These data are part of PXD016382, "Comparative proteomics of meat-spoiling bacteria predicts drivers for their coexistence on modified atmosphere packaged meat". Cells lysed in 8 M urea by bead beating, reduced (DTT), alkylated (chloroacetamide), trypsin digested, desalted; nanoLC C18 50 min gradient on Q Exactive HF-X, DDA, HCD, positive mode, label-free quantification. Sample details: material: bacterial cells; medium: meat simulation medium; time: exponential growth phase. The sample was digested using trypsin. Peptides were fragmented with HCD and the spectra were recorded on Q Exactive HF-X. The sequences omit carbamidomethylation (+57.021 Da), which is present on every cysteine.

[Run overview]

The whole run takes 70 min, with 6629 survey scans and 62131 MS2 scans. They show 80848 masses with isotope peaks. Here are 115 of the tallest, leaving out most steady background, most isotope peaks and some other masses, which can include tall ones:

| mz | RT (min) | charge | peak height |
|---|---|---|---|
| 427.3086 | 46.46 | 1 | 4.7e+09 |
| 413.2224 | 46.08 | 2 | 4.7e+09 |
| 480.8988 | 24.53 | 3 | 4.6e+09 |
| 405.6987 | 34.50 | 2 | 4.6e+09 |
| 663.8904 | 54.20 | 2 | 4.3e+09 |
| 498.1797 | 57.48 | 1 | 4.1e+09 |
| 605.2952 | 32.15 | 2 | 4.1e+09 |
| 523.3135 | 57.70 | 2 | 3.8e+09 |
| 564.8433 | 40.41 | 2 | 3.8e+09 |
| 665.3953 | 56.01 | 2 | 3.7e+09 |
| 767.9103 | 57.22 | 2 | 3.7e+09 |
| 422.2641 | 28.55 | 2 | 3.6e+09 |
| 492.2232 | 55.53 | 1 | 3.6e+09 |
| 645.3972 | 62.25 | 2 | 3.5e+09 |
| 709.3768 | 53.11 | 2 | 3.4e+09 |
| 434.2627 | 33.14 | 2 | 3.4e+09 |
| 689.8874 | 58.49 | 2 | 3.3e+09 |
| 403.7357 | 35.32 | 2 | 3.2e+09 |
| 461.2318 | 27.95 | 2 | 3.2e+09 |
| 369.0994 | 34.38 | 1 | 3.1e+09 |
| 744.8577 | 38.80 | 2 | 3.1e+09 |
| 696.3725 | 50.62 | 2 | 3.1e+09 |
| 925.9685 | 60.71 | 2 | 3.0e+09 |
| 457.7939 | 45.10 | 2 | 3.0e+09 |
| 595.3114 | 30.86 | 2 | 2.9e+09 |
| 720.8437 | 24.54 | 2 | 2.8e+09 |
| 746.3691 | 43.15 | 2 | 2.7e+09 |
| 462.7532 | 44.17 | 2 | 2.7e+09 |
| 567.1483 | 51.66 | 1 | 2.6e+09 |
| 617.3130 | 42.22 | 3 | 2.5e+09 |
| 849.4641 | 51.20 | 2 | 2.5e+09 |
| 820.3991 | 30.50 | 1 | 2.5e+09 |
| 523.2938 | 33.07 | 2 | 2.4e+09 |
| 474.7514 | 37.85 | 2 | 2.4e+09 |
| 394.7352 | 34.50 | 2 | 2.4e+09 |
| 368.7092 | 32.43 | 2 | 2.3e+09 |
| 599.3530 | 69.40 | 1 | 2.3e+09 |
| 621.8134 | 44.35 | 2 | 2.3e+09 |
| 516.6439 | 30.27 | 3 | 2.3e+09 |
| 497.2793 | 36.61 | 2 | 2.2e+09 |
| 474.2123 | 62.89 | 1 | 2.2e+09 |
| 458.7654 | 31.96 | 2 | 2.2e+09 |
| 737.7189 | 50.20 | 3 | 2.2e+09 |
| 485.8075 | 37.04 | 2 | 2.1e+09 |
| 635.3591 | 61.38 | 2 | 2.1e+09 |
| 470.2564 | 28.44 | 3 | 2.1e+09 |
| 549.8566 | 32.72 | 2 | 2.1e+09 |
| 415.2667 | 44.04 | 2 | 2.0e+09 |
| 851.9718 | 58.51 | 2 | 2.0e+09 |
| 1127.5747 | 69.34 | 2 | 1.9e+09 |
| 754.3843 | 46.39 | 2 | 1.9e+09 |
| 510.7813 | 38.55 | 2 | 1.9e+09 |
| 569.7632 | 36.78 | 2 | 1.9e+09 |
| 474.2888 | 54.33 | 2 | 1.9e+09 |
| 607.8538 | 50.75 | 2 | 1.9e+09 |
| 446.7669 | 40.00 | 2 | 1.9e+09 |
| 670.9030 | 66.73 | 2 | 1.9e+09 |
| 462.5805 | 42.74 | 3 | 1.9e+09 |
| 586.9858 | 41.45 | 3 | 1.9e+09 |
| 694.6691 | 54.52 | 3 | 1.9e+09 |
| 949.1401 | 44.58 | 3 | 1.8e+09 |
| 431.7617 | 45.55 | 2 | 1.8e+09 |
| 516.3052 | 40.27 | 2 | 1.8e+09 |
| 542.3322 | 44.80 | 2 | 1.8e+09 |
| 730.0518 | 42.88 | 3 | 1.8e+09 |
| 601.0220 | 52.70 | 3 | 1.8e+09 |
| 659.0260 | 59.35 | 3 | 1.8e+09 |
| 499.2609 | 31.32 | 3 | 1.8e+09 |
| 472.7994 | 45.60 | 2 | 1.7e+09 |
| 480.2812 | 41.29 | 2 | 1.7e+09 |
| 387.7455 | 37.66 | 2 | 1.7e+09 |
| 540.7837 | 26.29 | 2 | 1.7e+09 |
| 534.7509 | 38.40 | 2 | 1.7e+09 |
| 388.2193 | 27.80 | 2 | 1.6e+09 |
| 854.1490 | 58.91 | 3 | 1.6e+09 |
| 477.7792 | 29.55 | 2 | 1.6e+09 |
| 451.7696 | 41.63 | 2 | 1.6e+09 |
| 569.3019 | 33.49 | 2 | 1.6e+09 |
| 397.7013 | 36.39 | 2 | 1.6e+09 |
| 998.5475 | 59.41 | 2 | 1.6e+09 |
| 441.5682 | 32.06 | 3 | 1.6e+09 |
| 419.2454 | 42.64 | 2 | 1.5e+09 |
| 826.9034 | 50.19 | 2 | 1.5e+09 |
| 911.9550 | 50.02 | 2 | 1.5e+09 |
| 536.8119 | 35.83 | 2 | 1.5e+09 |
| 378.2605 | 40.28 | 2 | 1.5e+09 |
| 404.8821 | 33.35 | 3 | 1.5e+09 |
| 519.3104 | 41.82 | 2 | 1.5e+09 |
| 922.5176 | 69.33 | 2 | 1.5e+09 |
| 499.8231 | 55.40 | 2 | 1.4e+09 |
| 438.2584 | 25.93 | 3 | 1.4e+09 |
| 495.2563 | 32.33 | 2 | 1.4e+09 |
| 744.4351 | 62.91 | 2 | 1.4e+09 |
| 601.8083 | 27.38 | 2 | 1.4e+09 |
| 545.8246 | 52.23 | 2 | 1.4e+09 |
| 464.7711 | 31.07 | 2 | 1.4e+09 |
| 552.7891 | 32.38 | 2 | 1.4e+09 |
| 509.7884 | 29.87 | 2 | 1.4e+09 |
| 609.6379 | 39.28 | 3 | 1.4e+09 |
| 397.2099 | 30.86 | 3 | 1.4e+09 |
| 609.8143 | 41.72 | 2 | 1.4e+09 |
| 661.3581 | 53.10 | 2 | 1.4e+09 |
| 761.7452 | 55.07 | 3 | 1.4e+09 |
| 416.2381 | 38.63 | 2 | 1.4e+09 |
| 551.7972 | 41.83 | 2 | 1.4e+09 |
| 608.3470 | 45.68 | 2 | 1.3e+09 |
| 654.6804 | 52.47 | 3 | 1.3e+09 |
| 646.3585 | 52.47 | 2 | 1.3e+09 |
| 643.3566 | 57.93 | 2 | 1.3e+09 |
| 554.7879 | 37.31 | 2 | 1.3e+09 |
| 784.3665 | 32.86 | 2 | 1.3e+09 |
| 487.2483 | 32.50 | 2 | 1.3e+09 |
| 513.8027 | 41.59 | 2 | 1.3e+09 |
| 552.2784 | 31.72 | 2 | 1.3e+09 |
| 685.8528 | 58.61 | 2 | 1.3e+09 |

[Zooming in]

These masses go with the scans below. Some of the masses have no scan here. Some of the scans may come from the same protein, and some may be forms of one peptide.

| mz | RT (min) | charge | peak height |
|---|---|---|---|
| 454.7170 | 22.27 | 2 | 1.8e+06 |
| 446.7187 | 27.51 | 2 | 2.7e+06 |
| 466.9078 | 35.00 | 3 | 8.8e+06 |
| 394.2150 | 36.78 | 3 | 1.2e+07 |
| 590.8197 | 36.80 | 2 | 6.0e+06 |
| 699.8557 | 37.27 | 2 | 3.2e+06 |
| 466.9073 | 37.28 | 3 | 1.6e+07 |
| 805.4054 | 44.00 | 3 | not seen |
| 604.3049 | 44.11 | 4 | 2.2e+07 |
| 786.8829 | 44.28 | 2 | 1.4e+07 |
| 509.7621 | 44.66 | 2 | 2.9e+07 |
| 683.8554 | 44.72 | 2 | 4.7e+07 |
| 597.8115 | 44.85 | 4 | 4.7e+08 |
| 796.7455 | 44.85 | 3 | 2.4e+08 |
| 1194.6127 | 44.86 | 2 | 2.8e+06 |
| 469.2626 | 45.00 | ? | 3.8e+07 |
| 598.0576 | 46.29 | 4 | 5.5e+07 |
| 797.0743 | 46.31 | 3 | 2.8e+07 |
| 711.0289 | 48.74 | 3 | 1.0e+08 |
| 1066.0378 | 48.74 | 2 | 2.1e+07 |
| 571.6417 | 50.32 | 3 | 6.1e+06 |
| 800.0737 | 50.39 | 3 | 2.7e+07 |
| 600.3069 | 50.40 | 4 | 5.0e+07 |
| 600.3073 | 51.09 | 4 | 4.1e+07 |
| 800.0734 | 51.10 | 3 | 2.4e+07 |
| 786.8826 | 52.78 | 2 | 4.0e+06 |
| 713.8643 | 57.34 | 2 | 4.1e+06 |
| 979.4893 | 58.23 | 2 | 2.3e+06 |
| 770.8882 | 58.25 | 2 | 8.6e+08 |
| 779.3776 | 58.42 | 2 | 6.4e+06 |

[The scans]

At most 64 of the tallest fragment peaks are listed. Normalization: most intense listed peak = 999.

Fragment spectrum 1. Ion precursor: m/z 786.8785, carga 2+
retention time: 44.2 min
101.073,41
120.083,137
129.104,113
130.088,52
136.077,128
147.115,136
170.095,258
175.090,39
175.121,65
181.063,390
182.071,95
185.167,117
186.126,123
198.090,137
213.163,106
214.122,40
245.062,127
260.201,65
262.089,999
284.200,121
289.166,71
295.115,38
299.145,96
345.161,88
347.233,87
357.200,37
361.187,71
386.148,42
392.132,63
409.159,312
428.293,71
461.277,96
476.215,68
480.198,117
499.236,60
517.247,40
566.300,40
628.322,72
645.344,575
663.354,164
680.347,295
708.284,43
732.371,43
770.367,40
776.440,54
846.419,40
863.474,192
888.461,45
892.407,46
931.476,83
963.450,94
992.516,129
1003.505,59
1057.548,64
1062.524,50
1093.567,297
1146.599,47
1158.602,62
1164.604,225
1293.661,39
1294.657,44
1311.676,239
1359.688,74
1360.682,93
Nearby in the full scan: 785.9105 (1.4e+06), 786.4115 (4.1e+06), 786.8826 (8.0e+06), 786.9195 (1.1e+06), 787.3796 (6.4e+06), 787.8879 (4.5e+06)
Potential peptides: {"NM(+15.99)FATESIW(+15.99)NSIK": "90%"}
Fragment matches: 262.089: b2, 645.344: y5-H2O, 409.159: b3, 1093.567: y9, 1311.676: y11, 1164.604: y10, 863.474: y7, 663.354: y5, 120.083: imm F, 198.090: b2-CH4SO, 147.115: y1, 992.516: y8, 245.062: b2-NH3, 480.198: b4, 129.104: y1-H2O, 461.277: y4, 345.161: b3-CH4SO, 347.233: y3, 260.201: y2, 392.132: b3-NH3, 776.440: y6, 130.088: y1-NH3, 1146.599: y10-H2O, 1294.657: y11-NH3, 517.247: b5-CH4SO, 1293.661: y11-H2O, 295.115: M(+15.99)F internal

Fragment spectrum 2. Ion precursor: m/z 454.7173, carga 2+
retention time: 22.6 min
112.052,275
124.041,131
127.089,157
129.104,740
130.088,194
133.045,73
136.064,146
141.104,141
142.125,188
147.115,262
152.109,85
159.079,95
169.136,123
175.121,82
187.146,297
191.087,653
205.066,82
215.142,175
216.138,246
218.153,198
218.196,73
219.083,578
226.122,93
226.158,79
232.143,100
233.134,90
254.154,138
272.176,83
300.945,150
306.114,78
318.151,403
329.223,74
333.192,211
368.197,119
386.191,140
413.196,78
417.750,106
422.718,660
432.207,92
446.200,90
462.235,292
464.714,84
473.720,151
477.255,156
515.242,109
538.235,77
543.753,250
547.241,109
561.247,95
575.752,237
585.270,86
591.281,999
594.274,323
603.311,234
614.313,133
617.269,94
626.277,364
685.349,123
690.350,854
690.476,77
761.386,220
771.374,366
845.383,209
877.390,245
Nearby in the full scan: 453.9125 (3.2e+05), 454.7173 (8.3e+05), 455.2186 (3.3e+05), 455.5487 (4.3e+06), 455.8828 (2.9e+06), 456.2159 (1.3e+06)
Potential peptides: {"M(+15.99)AVEETGR": "99%"}
Fragment matches: 591.281: y5, 690.350: y6, 422.718: parent-CH4SO^2, 191.087: a2, 219.083: b2, 318.151: b3, 462.235: y4, 761.386: y7, 333.192: y3, 254.154: b3-CH4SO, 232.143: y2, 446.200: parent-NH3^2, 175.121: y1

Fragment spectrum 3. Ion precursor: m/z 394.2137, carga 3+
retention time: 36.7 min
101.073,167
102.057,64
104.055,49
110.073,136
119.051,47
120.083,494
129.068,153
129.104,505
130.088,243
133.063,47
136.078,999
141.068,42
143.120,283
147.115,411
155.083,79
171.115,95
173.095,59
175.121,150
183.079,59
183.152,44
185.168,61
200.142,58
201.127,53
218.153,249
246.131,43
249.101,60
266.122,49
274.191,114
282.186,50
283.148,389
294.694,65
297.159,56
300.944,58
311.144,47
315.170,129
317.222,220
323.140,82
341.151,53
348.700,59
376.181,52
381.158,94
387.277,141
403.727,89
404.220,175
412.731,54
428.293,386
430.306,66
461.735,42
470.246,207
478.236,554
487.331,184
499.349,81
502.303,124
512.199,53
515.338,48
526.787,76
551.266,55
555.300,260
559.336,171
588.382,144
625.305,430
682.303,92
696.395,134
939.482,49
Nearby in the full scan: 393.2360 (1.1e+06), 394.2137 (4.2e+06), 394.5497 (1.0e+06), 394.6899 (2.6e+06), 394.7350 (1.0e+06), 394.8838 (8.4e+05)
Potential peptides: {"AGLDQHMPLAK": "99%"}
Fragment matches: 129.104: y1-H2O, 147.115: y1, 428.293: y4, 555.300: y10^2, 218.153: y2, 130.088: y1-NH3, 470.246: y8^2, 404.220: y7-NH3^2, 559.336: y5, 101.073: a2, 129.068: b2, 110.073: imm H, 696.395: y6, 381.158: DQH internal, 526.787: y9^2, 348.700: y6^2, 200.142: y2-H2O, 412.731: y7^2, 512.199: DQHM internal, 201.127: y2-NH3, 282.186: PLA internal, 939.482: y8, 104.055: imm M, 461.735: y8-NH3^2

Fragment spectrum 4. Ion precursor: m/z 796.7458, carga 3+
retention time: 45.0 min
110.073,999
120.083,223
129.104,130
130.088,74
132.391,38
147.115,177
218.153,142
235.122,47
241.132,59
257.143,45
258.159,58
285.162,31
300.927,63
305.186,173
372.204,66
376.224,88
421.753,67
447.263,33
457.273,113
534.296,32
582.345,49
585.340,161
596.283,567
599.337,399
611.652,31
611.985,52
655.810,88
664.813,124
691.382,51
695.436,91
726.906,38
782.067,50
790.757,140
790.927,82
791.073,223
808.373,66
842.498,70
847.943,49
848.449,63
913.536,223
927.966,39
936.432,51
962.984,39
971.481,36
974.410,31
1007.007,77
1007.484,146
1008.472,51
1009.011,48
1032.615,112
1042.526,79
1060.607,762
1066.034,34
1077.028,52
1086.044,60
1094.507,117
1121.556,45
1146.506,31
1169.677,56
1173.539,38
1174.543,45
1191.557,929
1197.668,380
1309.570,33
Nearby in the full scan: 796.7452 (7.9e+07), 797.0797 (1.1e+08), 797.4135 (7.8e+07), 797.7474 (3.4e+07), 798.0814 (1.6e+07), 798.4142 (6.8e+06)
Potential peptides: {"TRNPIIFAFHPSAQNCSAASAK": "99%"}
Fragment matches: 110.073: imm H, 1191.557: y12, 1060.607: b9, 596.283: y12^2, 599.337: b10^2, 1197.668: b10, 913.536: b8, 120.083: imm F, 791.073: parent-NH3^3, 147.115: y1, 305.186: y3, 218.153: y2, 129.104: y1-H2O, 664.813: y13^2, 1094.507: y11, 457.273: b8^2, 1032.615: a9, 376.224: y4, 655.810: y13-H2O^2, 790.927: b14^2, 1042.526: b19^2, 1007.007: b18^2, 130.088: y1-NH3, 842.498: b7, 421.753: b7^2, 808.373: y8, 372.204: b3, 1086.044: b20^2, 241.132: b2-NH3, 258.159: b2, 1169.677: a10, 1077.028: b20-H2O^2, 691.382: b12^2, 936.432: y9, 582.345: b5, 1009.011: y19^2, 235.122: HP internal, 1174.543: y12-H2O 13C, 1121.556: b21^2, 927.966: b16^2, 726.906: b13^2, 1173.539: y12-H2O, 971.481: b17^2, 1066.034: y20^2, 447.263: y5, 534.296: y6

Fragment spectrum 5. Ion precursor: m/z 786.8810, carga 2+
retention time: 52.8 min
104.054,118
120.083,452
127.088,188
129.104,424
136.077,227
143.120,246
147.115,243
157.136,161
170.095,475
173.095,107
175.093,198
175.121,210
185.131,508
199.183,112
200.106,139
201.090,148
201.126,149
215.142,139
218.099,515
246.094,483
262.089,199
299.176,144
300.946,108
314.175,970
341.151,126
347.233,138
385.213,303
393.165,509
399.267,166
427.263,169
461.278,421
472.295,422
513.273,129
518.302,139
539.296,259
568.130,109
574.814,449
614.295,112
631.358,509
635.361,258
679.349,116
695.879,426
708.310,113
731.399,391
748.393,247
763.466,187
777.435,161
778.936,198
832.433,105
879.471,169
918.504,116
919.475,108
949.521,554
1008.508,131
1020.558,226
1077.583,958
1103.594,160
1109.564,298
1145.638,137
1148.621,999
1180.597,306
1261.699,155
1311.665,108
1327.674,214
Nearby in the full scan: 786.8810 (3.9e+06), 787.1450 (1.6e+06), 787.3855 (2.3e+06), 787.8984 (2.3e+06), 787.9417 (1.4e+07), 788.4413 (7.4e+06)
The same precursor as scan 1, but 9 min later. A modification may sit on another residue here, which would move the fragments between the two sites. Recurring here: that scan's y1, y3 and y4.
Potential peptides: {"NMFATESIW(+31.99)NSIK": "90%"}
Fragment matches: 218.099: a2, 393.165: b3, 246.094: b2, 120.083: imm F, 129.104: y1-H2O, 461.278: y4, 1180.597: y10, 1109.564: y9, 147.115: y1, 1327.674: y11, 879.471: y7, 347.233: y3, 1008.508: y8, 104.054: imm M, 679.349: y5

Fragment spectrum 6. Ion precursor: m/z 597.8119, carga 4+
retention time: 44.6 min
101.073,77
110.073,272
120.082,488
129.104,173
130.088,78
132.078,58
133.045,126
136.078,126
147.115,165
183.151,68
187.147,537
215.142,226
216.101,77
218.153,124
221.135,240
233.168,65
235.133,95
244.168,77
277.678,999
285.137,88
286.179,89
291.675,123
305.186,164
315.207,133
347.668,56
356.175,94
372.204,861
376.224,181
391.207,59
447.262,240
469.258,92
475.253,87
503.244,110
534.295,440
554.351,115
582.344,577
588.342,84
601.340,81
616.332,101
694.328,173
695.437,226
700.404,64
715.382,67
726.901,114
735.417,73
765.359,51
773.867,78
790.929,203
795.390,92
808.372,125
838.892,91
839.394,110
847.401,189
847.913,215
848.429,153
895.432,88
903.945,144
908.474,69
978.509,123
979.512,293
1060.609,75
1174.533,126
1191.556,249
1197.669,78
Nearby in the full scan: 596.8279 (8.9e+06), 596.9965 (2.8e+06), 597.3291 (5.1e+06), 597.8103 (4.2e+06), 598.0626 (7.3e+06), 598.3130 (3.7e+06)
The same neutral mass as scan 4, in a different charge state and at about the same time. Shared peaks include that scan's y1, y2, y3, y4, y5, y6, y8 and y12.
Potential peptides: {"TRNPIIFAFHPSAQNCSAASAK": "99%"}
Fragment matches: 372.204: b3, 582.344: b5, 120.082: imm F, 534.295: y6, 110.073: imm H, 1191.556: y12, 447.262: y5, 790.929: b14^2, 847.401: y16^2, 376.224: y4, 129.104: y1-H2O, 694.328: y7, 147.115: y1, 305.186: y3, 903.945: y17^2, 133.045: imm C(cam), 1174.533: y12-NH3, 808.372: y8, 218.153: y2, 291.675: b5^2, 554.351: a5, 726.901: b13^2, 503.244: FAFH internal, 839.394: y16-NH3^2 13C, 235.133: b4^2, 356.175: AFH internal, 469.258: b4, 838.892: y16-NH3^2, 895.432: y17-NH3^2, 285.137: FH internal, 1197.669: b10, 773.867: y15^2, 130.088: y1-NH3, 101.073: imm Q, 1060.609: b9, 347.668: y7^2, 765.359: y15-NH3^2

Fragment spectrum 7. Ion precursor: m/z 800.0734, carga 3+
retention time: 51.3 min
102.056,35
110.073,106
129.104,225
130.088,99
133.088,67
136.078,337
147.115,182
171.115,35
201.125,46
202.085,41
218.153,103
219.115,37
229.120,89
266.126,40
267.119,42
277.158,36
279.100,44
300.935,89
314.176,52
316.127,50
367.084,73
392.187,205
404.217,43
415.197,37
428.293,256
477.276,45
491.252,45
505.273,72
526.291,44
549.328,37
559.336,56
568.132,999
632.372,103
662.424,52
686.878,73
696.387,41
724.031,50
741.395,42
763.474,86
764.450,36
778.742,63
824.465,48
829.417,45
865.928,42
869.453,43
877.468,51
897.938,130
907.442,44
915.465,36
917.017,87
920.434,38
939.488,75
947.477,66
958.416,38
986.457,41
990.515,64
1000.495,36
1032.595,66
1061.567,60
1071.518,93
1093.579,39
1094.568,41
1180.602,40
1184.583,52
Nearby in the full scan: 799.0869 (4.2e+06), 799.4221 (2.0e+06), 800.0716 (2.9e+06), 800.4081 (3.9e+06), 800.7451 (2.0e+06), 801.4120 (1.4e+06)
Against scan 3, this peptide measures about 1217.58 Da heavier. Shared peaks include that scan's y1, y2, y4, y5, y6 and y8.
Potential peptides: {"IDYIVHQMAM(+15.99)AGLDQHMPLAK": "85%", "IDYIVHQM(+15.99)AMAGLDQHMPLAK": "10%"}
The site of the modification is ambiguous.
Fragment matches for the first candidate: 136.078: imm Y, 428.293: y4, 129.104: y1-H2O, 392.187: b3, 147.115: y1, 897.938: y16^2, 110.073: imm H, 218.153: y2, 130.088: y1-NH3, 1071.518: b9, 229.120: b2, 939.488: y8, 505.273: b4, 947.477: y17^2, 778.742: parent-CH4SO^3, 559.336: y5, 724.031: y19^3, 824.465: y7, 201.125: a2, 477.276: a4, 829.417: y15^2, 279.100: DY internal, 404.217: y7-NH3^2, 869.453: b7, 741.395: b6, 696.387: y6, 1180.602: y11, 266.126: HQ internal, 920.434: b16^2, 277.158: YI internal, 1000.495: b8, 171.115: GL internal

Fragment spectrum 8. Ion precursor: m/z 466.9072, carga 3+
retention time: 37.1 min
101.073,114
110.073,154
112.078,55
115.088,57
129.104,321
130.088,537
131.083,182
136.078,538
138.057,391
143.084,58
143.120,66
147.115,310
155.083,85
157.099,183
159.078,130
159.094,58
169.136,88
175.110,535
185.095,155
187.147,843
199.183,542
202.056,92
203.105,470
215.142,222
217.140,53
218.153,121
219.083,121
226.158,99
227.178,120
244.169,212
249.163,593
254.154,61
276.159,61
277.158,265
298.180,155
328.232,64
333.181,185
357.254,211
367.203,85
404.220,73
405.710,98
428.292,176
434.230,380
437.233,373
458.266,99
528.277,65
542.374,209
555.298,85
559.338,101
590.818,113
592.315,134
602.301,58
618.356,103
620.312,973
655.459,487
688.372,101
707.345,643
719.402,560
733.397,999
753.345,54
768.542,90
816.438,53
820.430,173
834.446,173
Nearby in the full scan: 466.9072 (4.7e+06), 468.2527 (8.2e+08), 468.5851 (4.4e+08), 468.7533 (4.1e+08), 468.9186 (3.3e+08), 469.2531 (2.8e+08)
Relative to scan 7, the neutral mass is about 999.50 Da lighter. The peaks in common include that scan's y1, y2, y4 and y5.
Potential peptides: {"AM(+15.99)AGLDQHMPLAK": "85%"}
Fragment matches: 130.088: y1-NH3, 129.104: y1-H2O, 147.115: y1, 428.292: y4, 110.073: imm H, 218.153: y2, 219.083: b2, 101.073: imm Q, 590.818: y11^2, 559.338: y5, 555.298: y10^2, 155.083: b2-CH4SO, 404.220: y7-NH3^2

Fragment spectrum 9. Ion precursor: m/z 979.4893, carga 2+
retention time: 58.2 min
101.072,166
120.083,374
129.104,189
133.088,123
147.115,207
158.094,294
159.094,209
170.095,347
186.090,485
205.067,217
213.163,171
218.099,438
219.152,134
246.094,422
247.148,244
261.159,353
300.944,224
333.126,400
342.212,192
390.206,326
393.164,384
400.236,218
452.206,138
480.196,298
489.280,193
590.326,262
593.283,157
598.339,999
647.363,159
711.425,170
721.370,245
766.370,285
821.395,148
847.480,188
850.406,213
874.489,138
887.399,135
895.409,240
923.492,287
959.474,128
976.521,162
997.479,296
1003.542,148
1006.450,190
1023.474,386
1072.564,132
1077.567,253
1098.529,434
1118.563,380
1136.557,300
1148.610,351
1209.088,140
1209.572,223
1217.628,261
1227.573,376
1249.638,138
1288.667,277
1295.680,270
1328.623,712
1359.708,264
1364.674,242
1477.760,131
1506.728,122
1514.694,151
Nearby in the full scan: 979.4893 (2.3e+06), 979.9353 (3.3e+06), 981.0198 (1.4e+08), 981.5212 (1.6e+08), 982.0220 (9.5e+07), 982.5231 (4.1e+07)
Potential peptides: {"CIKNM(+15.99)FATESIWNSIK": "90%"}
Fragment matches: 120.083: imm F, 1148.610: y10, 1295.680: y11, 1077.567: y9, 159.094: imm W, 147.115: y1, 129.104: y1-H2O, 847.480: y7, 976.521: y8, 647.363: y5

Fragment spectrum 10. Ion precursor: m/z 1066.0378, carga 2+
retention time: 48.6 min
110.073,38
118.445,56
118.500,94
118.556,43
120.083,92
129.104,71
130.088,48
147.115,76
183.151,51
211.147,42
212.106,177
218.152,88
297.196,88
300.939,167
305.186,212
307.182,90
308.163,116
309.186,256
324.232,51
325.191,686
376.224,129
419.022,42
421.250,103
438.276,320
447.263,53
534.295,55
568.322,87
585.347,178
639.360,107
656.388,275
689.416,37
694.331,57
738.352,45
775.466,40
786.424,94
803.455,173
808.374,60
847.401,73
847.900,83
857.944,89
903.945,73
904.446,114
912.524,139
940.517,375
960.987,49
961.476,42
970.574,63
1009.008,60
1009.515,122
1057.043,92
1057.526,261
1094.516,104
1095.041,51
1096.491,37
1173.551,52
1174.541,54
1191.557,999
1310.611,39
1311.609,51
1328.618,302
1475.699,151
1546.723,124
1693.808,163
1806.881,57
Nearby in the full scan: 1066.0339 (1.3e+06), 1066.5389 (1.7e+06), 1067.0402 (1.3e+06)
Against scan 4, the neutral mass is about 257.15 Da lighter. Shared peaks include scan 4's y2, y3, y4, y5, y6, y8, y12 and y19^2. Shifted by that mass: scan 4's b5 to 325.191 (b3 here), b7 to 585.347 (b5 here), b8 to 656.388 (b6 here), b9 to 803.455 (b7 here), b10 to 940.517 (b8 here).
Potential peptides: {"NPIIFAFHPSAQNCSAASAK": "99%"}
Fragment matches: 1191.557: y12, 325.191: b3, 940.517: b8, 438.276: b4, 1328.618: y13, 656.388: b6, 1057.526: parent-NH3^2, 305.186: y3, 585.347: b5, 212.106: b2, 803.455: b7, 1693.808: y16, 1475.699: y14, 912.524: a8, 376.224: y4, 1546.723: y15, 1009.515: y19^2 13C, 308.163: b3-NH3, 904.446: y17^2 13C, 639.360: b6-NH3, 421.250: b4-NH3, 786.424: b7-NH3, 120.083: imm F, 307.182: b3-H2O, 297.196: a3, 218.152: y2, 568.322: b5-NH3, 847.900: y16^2 13C, 147.115: y1, 847.401: y16^2, 903.945: y17^2, 129.104: y1-H2O, 808.374: y8, 1009.008: y19^2, 1806.881: y17, 694.331: y7, 534.295: y6, 1174.541: y12-NH3, 447.263: y5, 1173.551: y12-H2O, 1311.609: y13-H2O 13C, 324.232: PII internal, 183.151: PI-CO internal, 130.088: y1-NH3, 738.352: y14^2, 211.147: PI internal, 775.466: a7, 1310.611: y13-H2O, 110.073: imm H, 689.416: PIIFAF internal

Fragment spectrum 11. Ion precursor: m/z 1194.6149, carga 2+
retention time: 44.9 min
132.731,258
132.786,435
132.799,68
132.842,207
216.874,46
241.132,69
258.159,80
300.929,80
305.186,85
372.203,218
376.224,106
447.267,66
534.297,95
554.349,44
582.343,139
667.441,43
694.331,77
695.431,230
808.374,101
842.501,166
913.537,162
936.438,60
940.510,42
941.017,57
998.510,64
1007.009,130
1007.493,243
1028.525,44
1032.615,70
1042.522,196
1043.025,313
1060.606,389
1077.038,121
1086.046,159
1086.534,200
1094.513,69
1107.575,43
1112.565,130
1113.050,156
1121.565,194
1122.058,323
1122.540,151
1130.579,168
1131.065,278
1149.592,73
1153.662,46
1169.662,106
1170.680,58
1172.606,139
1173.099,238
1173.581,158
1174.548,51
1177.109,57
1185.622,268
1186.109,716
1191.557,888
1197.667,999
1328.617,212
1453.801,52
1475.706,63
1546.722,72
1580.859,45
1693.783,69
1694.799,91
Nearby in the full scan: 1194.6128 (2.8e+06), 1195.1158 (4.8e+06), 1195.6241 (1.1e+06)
The same neutral mass as scan 4, at another charge and at about the same time. Recurring here: that scan's y3, y4, y5, y6, y8, y9, y11 and y12.
Potential peptides: {"TRNPIIFAFHPSAQNCSAASAK": "99%"}
Fragment matches: 1197.667: b10, 1191.557: y12, 1186.109: parent-NH3^2, 1060.606: b9, 1122.058: b21^2 13C, 1043.025: b19^2 13C, 1185.622: parent-H2O^2, 695.431: b6, 372.203: b3, 1328.617: y13, 1042.522: b19^2, 1121.565: b21^2, 842.501: b7, 913.537: b8, 1086.046: b20^2, 1113.050: b21-NH3^2, 582.343: b5, 1112.565: b21-H2O^2, 1007.009: b18^2, 1077.038: b20-H2O^2, 376.224: y4, 808.374: y8, 534.297: y6, 1694.799: y16 13C, 305.186: y3, 258.159: b2, 694.331: y7, 1546.722: y15, 1032.615: a9, 241.132: b2-NH3, 1094.513: y11, 1693.783: y16, 447.267: y5, 1475.706: y14, 936.438: y9, 1174.548: y12-NH3, 1580.859: b14, 554.349: a5

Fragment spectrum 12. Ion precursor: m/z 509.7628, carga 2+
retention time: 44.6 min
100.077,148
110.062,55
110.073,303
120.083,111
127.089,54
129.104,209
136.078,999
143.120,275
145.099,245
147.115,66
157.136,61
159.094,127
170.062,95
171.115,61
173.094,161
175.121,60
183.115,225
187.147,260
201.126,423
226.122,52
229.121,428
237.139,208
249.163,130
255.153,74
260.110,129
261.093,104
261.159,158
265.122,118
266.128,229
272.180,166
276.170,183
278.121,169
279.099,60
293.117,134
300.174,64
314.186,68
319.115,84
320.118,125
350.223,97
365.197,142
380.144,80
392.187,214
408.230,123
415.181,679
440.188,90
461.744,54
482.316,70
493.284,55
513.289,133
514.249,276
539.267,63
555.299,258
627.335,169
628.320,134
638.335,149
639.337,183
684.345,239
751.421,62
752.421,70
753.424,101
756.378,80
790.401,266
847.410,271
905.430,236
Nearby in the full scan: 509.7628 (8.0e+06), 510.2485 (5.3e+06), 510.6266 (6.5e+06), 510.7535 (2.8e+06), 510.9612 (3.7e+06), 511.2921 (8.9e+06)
Potential peptides: {"IDYIVHQM": "99%"}
Fragment matches: 136.078: imm Y, 415.181: y3, 229.121: b2, 201.126: a2, 110.073: imm H, 514.249: y4, 790.401: y6, 905.430: y7, 392.187: b3, 278.121: y2, 627.335: y5, 365.197: VHQ internal, 513.289: YIVH internal, 260.110: y2-H2O, 261.093: y2-NH3, 350.223: IVH internal

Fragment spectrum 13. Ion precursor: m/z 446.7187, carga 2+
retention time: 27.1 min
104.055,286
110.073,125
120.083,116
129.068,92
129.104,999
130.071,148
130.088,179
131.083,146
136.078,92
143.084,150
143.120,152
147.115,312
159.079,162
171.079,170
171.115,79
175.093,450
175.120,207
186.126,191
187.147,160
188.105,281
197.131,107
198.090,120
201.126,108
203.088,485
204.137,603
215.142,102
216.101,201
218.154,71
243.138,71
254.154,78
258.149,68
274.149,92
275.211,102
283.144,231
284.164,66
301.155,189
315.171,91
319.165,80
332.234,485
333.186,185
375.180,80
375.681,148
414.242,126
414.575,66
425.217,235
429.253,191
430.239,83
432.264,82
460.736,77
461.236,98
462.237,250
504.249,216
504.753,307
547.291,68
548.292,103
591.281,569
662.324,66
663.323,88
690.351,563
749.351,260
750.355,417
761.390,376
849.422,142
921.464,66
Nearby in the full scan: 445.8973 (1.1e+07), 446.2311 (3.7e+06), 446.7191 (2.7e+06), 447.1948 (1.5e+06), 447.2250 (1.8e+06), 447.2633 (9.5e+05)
Compared with scan 2, the neutral mass is about 16.00 Da lighter. Shared peaks include scan 2's y1, y4, y5, y6 and y7. Shifted by that mass: that scan's b2 to 203.088.
Potential peptides: {"MAVEETGR": "99%"}
Fragment matches: 591.281: y5, 690.351: y6, 203.088: b2, 175.093: a2, 761.390: y7, 104.055: imm M, 462.237: y4, 175.120: y1

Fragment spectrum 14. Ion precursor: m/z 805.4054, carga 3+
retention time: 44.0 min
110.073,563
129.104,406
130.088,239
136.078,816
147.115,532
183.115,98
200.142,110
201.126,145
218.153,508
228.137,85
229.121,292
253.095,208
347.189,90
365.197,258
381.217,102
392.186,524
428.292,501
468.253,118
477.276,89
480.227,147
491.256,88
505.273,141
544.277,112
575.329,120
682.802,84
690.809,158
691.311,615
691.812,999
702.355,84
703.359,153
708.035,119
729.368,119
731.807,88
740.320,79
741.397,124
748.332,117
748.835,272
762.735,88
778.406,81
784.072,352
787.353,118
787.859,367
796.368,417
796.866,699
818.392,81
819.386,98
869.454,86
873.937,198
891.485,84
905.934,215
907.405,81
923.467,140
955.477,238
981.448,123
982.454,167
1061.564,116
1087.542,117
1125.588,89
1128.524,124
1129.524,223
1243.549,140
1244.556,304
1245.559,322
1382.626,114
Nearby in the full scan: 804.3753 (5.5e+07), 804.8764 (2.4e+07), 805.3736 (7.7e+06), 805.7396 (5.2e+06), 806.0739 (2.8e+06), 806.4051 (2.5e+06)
Compared with scan 7, this peptide measures about 16.00 Da heavier. Shared peaks include scan 7's b2, b3, b4, b6, b7, y1, y2 and y4. Shifted by that mass, divided by the ion's charge: scan 7's y5 to 575.329, y8 to 955.477, y16^2 to 905.934, y19^3 to 729.368.
Potential peptides: {"IDYIVHQM(+15.99)AMAGLDQHM(+15.99)PLAK": "85%", "IDYIVHQMAM(+15.99)AGLDQHM(+15.99)PLAK": "10%"}
The site of the modification is ambiguous.
Fragment matches for the first candidate: 136.078: imm Y, 110.073: imm H, 147.115: y1, 392.186: b3, 218.153: y2, 428.292: y4, 129.104: y1-H2O, 784.072: parent-CH4SO^3, 229.121: b2, 130.088: y1-NH3, 955.477: y8, 905.934: y16^2, 873.937: y16-CH4SO^2, 201.126: a2, 505.273: b4, 741.397: b6, 575.329: y5, 729.368: y19^3, 1087.542: b9, 544.277: b9^2, 200.142: y2-H2O, 477.276: a4, 1125.588: y10, 491.256: DYIV internal, 869.454: b7, 891.485: y8-CH4SO
Looks chimeric with: LNHDFYDYASYAK, charge 2, m/z 803.87; its peaks: 228.137: b2, 365.197: b3, 381.217: y3, 468.253: y4, 480.227: b4, 702.355: y6

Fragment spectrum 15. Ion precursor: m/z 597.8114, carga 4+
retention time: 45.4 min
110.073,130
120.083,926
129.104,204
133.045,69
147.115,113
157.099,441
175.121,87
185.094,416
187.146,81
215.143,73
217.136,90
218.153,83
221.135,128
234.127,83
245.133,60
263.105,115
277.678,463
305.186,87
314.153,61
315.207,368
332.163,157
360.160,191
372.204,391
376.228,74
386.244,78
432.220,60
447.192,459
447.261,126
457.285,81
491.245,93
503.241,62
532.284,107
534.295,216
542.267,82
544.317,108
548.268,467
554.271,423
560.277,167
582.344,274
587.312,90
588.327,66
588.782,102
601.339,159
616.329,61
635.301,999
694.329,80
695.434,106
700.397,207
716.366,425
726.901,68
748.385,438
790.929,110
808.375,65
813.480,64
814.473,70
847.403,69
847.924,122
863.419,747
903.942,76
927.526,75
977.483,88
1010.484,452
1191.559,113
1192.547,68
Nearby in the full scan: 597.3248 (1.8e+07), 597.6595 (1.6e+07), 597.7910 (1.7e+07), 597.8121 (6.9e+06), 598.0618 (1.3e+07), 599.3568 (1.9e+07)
Same neutral mass as scan 4, at another charge and at about the same time. The peaks in common include that scan's y1, y2, y3, y4, y5, y6, y8 and y12.
Potential peptides: {"TRNPIIFAFHPSAQNCSAASAK": "99%"}
Fragment matches: 120.083: imm F, 372.204: b3, 582.344: b5, 534.295: y6, 129.104: y1-H2O, 110.073: imm H, 447.261: y5, 147.115: y1, 1191.559: y12, 790.929: b14^2, 695.434: b6, 305.186: y3, 218.153: y2, 694.329: y7, 903.942: y17^2, 376.228: y4, 133.045: imm C(cam), 847.403: y16^2, 726.901: b13^2, 808.375: y8, 314.153: AQN internal
Looks chimeric with: SPFDLSGGQMR, charge 2, m/z 597.79; its peaks: 175.121: y1, 185.094: b2, 332.163: b3, 447.192: b4, 491.245: y4, 548.268: y5, 560.277: b5, 635.301: y6, 748.385: y7, 863.419: y8, 1010.484: y9

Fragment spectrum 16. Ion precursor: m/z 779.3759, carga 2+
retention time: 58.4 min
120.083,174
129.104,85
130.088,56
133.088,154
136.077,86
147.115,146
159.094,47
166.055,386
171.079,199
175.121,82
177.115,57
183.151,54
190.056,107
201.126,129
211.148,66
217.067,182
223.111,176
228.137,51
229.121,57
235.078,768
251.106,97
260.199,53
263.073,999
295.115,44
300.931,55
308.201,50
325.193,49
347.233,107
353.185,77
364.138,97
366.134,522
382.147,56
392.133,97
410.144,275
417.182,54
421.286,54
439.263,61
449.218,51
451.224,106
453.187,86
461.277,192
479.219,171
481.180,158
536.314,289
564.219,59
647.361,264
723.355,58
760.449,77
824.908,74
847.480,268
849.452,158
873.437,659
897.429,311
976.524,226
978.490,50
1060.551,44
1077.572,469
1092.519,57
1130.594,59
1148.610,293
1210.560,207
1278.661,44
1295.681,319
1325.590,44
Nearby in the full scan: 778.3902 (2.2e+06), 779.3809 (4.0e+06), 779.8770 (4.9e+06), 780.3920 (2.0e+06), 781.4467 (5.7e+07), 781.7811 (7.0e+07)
Compared with scan 1, the neutral mass is about 15.01 Da lighter. Shared peaks include that scan's y1, y2, y3 and y4.
Potential peptides: {"N(+0.98)M(+15.99)FATESIWNSIK": "99%"}
Fragment matches: 263.073: b2, 235.078: a2, 1077.572: y9, 1295.681: y11, 1148.610: y10, 410.144: b3, 847.480: y7, 647.361: y5, 976.524: y8, 461.277: y4, 120.083: imm F, 481.180: b4, 147.115: y1, 201.126: SI internal, 347.233: y3, 392.133: b3-H2O, 453.187: a4, 129.104: y1-H2O, 760.449: y6, 564.219: b5-H2O, 1130.594: y10-H2O, 382.147: a3, 130.088: y1-NH3, 417.182: b4-CH4SO, 260.199: y2, 159.094: imm W, 1278.661: y11-NH3, 1060.551: y9-NH3, 295.115: M(+15.99)F internal

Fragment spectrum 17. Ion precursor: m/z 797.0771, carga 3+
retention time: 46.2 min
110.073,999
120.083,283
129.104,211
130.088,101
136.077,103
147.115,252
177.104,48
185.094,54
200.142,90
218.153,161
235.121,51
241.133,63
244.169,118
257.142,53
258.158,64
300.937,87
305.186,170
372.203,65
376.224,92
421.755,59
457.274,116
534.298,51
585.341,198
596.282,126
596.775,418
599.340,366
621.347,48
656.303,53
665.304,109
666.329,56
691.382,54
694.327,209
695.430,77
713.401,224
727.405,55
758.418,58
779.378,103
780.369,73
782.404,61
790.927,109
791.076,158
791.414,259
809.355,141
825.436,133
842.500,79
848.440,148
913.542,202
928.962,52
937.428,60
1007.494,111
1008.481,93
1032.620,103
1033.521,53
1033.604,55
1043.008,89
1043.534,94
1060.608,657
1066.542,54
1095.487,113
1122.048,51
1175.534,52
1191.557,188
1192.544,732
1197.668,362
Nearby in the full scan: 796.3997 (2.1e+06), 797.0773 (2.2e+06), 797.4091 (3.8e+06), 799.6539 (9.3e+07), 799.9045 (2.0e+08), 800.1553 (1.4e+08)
Relative to scan 6, the neutral mass is about 0.99 Da heavier. The peaks in common include that scan's b10, b14^2, y1, y2, y3, y4, y6 and y7. Shifted by that mass: scan 6's y8 to 809.355, y12 to 1192.544.
Potential peptides: {"TRNPIIFAFHPSAQN(+0.98)CSAASAK": "99%"}
Fragment matches: 110.073: imm H, 1192.544: y12, 1060.608: b9, 596.775: y12^2, 599.340: b10^2, 1197.668: b10, 120.083: imm F, 791.414: parent-H2O^3 13C, 147.115: y1, 129.104: y1-H2O, 694.327: y7, 913.542: b8, 305.186: y3, 218.153: y2, 791.076: parent-H2O^3, 848.440: b15^2, 809.355: y8, 457.274: b8^2, 1095.487: y11, 1007.494: b18^2, 790.927: b14^2, 665.304: y13^2, 130.088: y1-NH3, 376.224: y4, 200.142: y2-H2O, 1043.008: b19^2, 842.500: b7, 695.430: b6, 372.203: b3, 258.158: b2, 241.133: b2-NH3, 937.428: y9, 421.755: b7^2, 185.094: PS internal, 1066.542: y20^2, 691.382: b12^2, 656.303: y13-H2O^2, 235.121: HP internal, 1122.048: b21^2, 534.298: y6

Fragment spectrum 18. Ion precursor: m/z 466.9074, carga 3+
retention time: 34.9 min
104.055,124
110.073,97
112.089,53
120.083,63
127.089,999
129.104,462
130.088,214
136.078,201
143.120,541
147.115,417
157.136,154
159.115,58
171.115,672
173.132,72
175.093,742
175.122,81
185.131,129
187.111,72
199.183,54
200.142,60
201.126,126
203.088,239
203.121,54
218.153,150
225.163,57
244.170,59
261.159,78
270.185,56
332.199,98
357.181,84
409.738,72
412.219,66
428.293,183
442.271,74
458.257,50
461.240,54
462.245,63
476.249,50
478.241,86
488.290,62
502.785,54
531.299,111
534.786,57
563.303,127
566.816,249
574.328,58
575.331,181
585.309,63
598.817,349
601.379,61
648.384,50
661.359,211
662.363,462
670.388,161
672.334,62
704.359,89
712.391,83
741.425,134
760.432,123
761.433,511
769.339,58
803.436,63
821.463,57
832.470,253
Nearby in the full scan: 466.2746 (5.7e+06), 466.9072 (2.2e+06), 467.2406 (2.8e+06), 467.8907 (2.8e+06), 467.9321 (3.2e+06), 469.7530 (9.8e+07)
Same precursor as scan 8, but 2 min earlier. A modification may sit on another residue here, which would move the fragments between the two sites. Shared peaks include that scan's y1, y2 and y4.
Potential peptides: {"AMAGLDQHM(+15.99)PLAK": "99%"}
Fragment matches: 175.093: a2, 129.104: y1-H2O, 147.115: y1, 598.817: y11^2, 566.816: y11-CH4SO^2, 203.088: b2, 130.088: y1-NH3, 428.293: y4, 575.331: y5, 218.153: y2, 563.303: y10^2, 201.126: y2-NH3, 104.055: imm M, 531.299: y10-CH4SO^2, 110.073: imm H, 478.241: y8^2, 357.181: LDQ internal, 712.391: y6, 412.219: y7-NH3^2, 200.142: y2-H2O, 534.786: y9^2, 502.785: y9-CH4SO^2

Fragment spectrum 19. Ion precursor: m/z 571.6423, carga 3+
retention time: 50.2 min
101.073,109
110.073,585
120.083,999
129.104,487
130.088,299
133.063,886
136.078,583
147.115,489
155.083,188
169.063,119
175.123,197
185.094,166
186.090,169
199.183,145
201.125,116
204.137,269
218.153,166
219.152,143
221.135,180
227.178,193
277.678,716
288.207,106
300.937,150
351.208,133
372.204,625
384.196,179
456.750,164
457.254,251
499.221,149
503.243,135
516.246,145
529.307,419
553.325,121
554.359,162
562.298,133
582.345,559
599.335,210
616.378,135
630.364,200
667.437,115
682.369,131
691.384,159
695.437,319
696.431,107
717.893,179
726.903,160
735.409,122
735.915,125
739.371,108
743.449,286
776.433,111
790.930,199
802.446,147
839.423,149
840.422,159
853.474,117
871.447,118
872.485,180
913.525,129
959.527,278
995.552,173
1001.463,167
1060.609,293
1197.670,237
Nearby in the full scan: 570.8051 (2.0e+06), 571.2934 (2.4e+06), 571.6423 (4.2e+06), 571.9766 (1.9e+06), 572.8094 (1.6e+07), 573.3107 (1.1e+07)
Relative to scan 11, this peptide measures about 675.31 Da lighter. The peaks in common include that scan's b3, b5, b6, b9 and b10. Moved by the same mass: that scan's y8 to 133.063 (y1 here), y12 to 516.246 (y5 here).
Potential peptides: {"TRNPIIFAFHPSAQN": "99%"}
Fragment matches: 120.083: imm F, 133.063: y1, 372.204: b3, 110.073: imm H, 582.345: b5, 695.437: b6, 1060.609: b9, 1197.670: b10, 599.335: b10^2, 790.930: b14^2, 384.196: PSAQ internal, 717.893: b13-H2O^2, 1001.463: y9-NH3, 726.903: b13^2, 691.384: b12^2, 499.221: y5-NH3, 516.246: y5, 682.369: b12-H2O^2, 667.437: a6, 101.073: imm Q

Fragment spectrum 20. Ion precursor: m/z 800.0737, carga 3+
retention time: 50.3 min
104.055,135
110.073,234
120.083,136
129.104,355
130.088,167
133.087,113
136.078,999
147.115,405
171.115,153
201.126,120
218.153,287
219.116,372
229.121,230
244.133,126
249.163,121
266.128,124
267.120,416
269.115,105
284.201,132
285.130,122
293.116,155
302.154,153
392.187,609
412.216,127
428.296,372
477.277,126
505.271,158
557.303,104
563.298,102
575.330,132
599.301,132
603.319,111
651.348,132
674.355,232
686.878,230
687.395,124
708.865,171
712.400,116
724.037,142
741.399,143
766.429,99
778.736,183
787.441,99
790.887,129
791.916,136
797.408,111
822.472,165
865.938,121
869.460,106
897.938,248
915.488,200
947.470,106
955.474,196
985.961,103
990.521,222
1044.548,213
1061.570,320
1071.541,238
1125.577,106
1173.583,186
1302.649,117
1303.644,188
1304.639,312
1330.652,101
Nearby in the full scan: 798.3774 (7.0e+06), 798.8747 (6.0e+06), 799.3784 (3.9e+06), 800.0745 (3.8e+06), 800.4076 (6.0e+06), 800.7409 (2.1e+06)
The same precursor as scan 7. A modification may sit on another residue here, which would move the fragments between the two sites. Recurring here: that scan's b7, b9, y1, y2, y4, y16^2, y17^2 and y19^3.
Potential peptides: {"IDYIVHQMAMAGLDQHM(+15.99)PLAK": "99%"}
Fragment matches: 136.078: imm Y, 392.187: b3, 147.115: y1, 428.296: y4, 129.104: y1-H2O, 218.153: y2, 897.938: y16^2, 1071.541: b9, 110.073: imm H, 229.121: b2, 955.474: y8, 778.736: parent-CH4SO^3, 130.088: y1-NH3, 505.271: b4, 171.115: GL internal, 741.399: b6, 724.037: y19^3, 104.055: imm M, 575.330: y5, 412.216: y7-NH3^2, 477.277: a4, 266.128: HQ internal, 865.938: y16-CH4SO^2, 201.126: a2, 1302.649: a12, 712.400: y6, 947.470: y17^2, 869.460: b7, 1125.577: y10, 985.961: b17^2, 563.298: y10^2, 1330.652: b12

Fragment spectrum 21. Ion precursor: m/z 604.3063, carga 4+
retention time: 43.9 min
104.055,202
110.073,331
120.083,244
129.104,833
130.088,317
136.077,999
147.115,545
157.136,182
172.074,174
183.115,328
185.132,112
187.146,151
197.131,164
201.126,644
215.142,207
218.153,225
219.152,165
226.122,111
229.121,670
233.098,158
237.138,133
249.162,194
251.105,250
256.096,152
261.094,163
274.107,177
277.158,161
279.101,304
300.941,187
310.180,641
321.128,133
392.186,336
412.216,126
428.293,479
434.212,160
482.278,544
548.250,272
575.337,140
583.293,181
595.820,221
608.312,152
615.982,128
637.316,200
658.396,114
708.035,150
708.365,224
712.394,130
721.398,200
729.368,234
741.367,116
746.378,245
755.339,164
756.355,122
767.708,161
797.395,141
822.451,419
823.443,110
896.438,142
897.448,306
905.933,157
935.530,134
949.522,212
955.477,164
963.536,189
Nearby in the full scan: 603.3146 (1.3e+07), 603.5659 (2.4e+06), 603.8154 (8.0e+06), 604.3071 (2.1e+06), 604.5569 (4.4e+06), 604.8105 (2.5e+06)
The same neutral mass as scan 14, at another charge and at about the same time. A modification may sit on another residue here, which would move the fragments between the two sites. Shared peaks include that scan's b2, b3, y1, y2, y4, y8, y16^2 and y19^3.
Potential peptides: {"IDYIVHQMAM(+15.99)AGLDQHM(+15.99)PLAK": "60%", "IDYIVHQM(+15.99)AMAGLDQHM(+15.99)PLAK": "40%"}
The site of the modification is ambiguous.
Fragment matches for the first candidate: 136.077: imm Y, 129.104: y1-H2O, 229.121: b2, 201.126: a2, 147.115: y1, 428.293: y4, 392.186: b3, 110.073: imm H, 130.088: y1-NH3, 729.368: y19^3, 218.153: y2, 104.055: imm M, 637.316: y17^3, 955.477: y8, 767.708: y20^3, 905.933: y16^2, 712.394: y6, 412.216: y7-NH3^2

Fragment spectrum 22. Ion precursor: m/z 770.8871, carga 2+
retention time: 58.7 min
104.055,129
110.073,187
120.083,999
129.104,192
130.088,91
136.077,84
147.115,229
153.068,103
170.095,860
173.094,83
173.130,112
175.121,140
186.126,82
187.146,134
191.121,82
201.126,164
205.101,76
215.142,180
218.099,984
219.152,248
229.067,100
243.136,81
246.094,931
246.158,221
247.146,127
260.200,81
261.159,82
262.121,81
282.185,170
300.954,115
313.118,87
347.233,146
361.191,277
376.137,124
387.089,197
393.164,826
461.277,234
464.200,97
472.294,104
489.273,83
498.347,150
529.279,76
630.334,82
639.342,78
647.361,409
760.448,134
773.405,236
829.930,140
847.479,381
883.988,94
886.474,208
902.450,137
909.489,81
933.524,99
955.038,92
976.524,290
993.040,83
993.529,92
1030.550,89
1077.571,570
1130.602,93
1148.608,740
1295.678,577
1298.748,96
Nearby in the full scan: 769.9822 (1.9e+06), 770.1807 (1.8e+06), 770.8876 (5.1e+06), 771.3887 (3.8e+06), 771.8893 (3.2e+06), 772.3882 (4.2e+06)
Compared with scan 1, the neutral mass is about 31.98 Da lighter. The peaks in common include scan 1's y1, y2, y3 and y4.
Potential peptides: {"NMFATESIWNSIK": "99%"}
Fragment matches: 120.083: imm F, 218.099: a2, 246.094: b2, 393.164: b3, 1148.608: y10, 1295.678: y11, 1077.571: y9, 647.361: y5, 847.479: y7, 976.524: y8, 461.277: y4, 147.115: y1, 129.104: y1-H2O, 201.126: SI internal, 347.233: y3, 760.448: y6, 104.055: imm M, 376.137: b3-NH3, 173.130: SI-CO internal, 229.067: b2-NH3, 464.200: b4, 1130.602: y10-H2O, 130.088: y1-NH3, 173.094: AT internal, 630.334: y5-NH3, 260.200: y2, 639.342: y11-H2O^2

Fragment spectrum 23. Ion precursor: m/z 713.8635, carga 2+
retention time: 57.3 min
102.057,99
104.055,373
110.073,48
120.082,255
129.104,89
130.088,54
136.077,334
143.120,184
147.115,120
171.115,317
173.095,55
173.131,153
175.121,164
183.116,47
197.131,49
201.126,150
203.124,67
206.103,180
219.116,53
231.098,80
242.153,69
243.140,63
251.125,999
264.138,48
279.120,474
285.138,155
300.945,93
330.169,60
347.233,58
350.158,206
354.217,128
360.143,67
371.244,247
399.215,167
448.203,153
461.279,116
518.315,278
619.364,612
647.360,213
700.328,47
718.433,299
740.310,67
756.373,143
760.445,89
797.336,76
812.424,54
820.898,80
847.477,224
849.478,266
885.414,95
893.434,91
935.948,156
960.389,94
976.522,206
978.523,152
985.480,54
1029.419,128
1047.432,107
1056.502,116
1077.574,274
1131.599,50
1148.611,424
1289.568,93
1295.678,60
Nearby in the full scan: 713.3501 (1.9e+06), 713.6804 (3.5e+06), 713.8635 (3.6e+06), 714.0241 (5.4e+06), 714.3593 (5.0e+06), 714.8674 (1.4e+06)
Relative to scan 22, the neutral mass is about 114.05 Da lighter. The peaks in common include that scan's y4, y5, y6, y7, y8, y9, y10 and y11. Shifted by that mass: that scan's b3 to 279.120 (b2 here), b4 to 350.158 (b3 here).
Potential peptides: {"MFATESIWNSIK": "99%"}
Fragment matches: 251.125: a2, 279.120: b2, 1148.611: y10, 104.055: imm M, 1077.574: y9, 120.082: imm F, 847.477: y7, 647.360: y5, 976.522: y8, 350.158: b3, 147.115: y1, 461.279: y4, 102.057: imm E, 129.104: y1-H2O, 760.445: y6, 1295.678: y11, 330.169: ESI internal, 347.233: y3, 130.088: y1-NH3

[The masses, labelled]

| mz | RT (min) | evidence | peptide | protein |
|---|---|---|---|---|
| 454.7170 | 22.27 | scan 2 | M(+15.99)AVEETGR | adhE |
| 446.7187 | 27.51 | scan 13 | MAVEETGR | adhE |
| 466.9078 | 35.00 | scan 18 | AMAGLDQHM(+15.99)PLAK | adhE |
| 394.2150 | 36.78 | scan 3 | AGLDQHMPLAK | adhE |
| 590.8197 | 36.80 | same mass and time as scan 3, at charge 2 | AGLDQHMPLAK | adhE |
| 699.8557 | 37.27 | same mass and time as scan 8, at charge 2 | AM(+15.99)AGLDQHMPLAK | adhE |
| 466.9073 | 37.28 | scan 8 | AM(+15.99)AGLDQHMPLAK | adhE |
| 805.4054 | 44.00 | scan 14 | IDYIVHQM(+15.99)AMAGLDQHM(+15.99)PLAK (site uncertain) | adhE |
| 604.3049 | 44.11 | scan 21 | IDYIVHQMAM(+15.99)AGLDQHM(+15.99)PLAK (site uncertain) | adhE |
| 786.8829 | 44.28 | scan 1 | NM(+15.99)FATESIW(+15.99)NSIK | adhE |
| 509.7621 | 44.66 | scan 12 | IDYIVHQM | adhE |
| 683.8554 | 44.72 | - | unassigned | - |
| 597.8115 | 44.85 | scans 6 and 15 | TRNPIIFAFHPSAQNCSAASAK | adhE |
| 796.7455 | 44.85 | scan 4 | TRNPIIFAFHPSAQNCSAASAK | adhE |
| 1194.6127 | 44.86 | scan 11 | TRNPIIFAFHPSAQNCSAASAK | adhE |
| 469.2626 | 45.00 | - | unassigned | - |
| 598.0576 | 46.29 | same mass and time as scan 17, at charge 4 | TRNPIIFAFHPSAQN(+0.98)CSAASAK | adhE |
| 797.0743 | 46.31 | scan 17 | TRNPIIFAFHPSAQN(+0.98)CSAASAK | adhE |
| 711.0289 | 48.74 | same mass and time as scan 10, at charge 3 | NPIIFAFHPSAQNCSAASAK | adhE |
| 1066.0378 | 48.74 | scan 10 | NPIIFAFHPSAQNCSAASAK | adhE |
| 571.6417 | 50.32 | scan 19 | TRNPIIFAFHPSAQN | adhE |
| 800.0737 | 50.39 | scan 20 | IDYIVHQMAMAGLDQHM(+15.99)PLAK | adhE |
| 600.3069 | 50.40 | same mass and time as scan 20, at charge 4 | IDYIVHQMAMAGLDQHM(+15.99)PLAK | adhE |
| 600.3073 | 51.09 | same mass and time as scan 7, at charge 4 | IDYIVHQMAM(+15.99)AGLDQHMPLAK (site uncertain) | adhE |
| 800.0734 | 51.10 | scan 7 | IDYIVHQMAM(+15.99)AGLDQHMPLAK (site uncertain) | adhE |
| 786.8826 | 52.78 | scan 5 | NMFATESIW(+31.99)NSIK | adhE |
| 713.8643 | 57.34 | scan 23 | MFATESIWNSIK | adhE |
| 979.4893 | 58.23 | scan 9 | CIKNM(+15.99)FATESIWNSIK | adhE |
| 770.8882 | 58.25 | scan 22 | NMFATESIWNSIK | adhE |
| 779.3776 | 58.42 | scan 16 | N(+0.98)M(+15.99)FATESIWNSIK | adhE |

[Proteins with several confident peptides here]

- Scans 1, 2, 3, 4, 5, 6, 7, 8, 9, 10, 11, 12, 13, 14, 15, 16, 17, 18, 19, 20, 21, 22 and 23: 11 peptides of Aldehyde-alcohol dehydrogenase (adhE, A0AAW9JXB7). These scans cover residues 44-72, 79-94 and 143-164 of its 869 residues.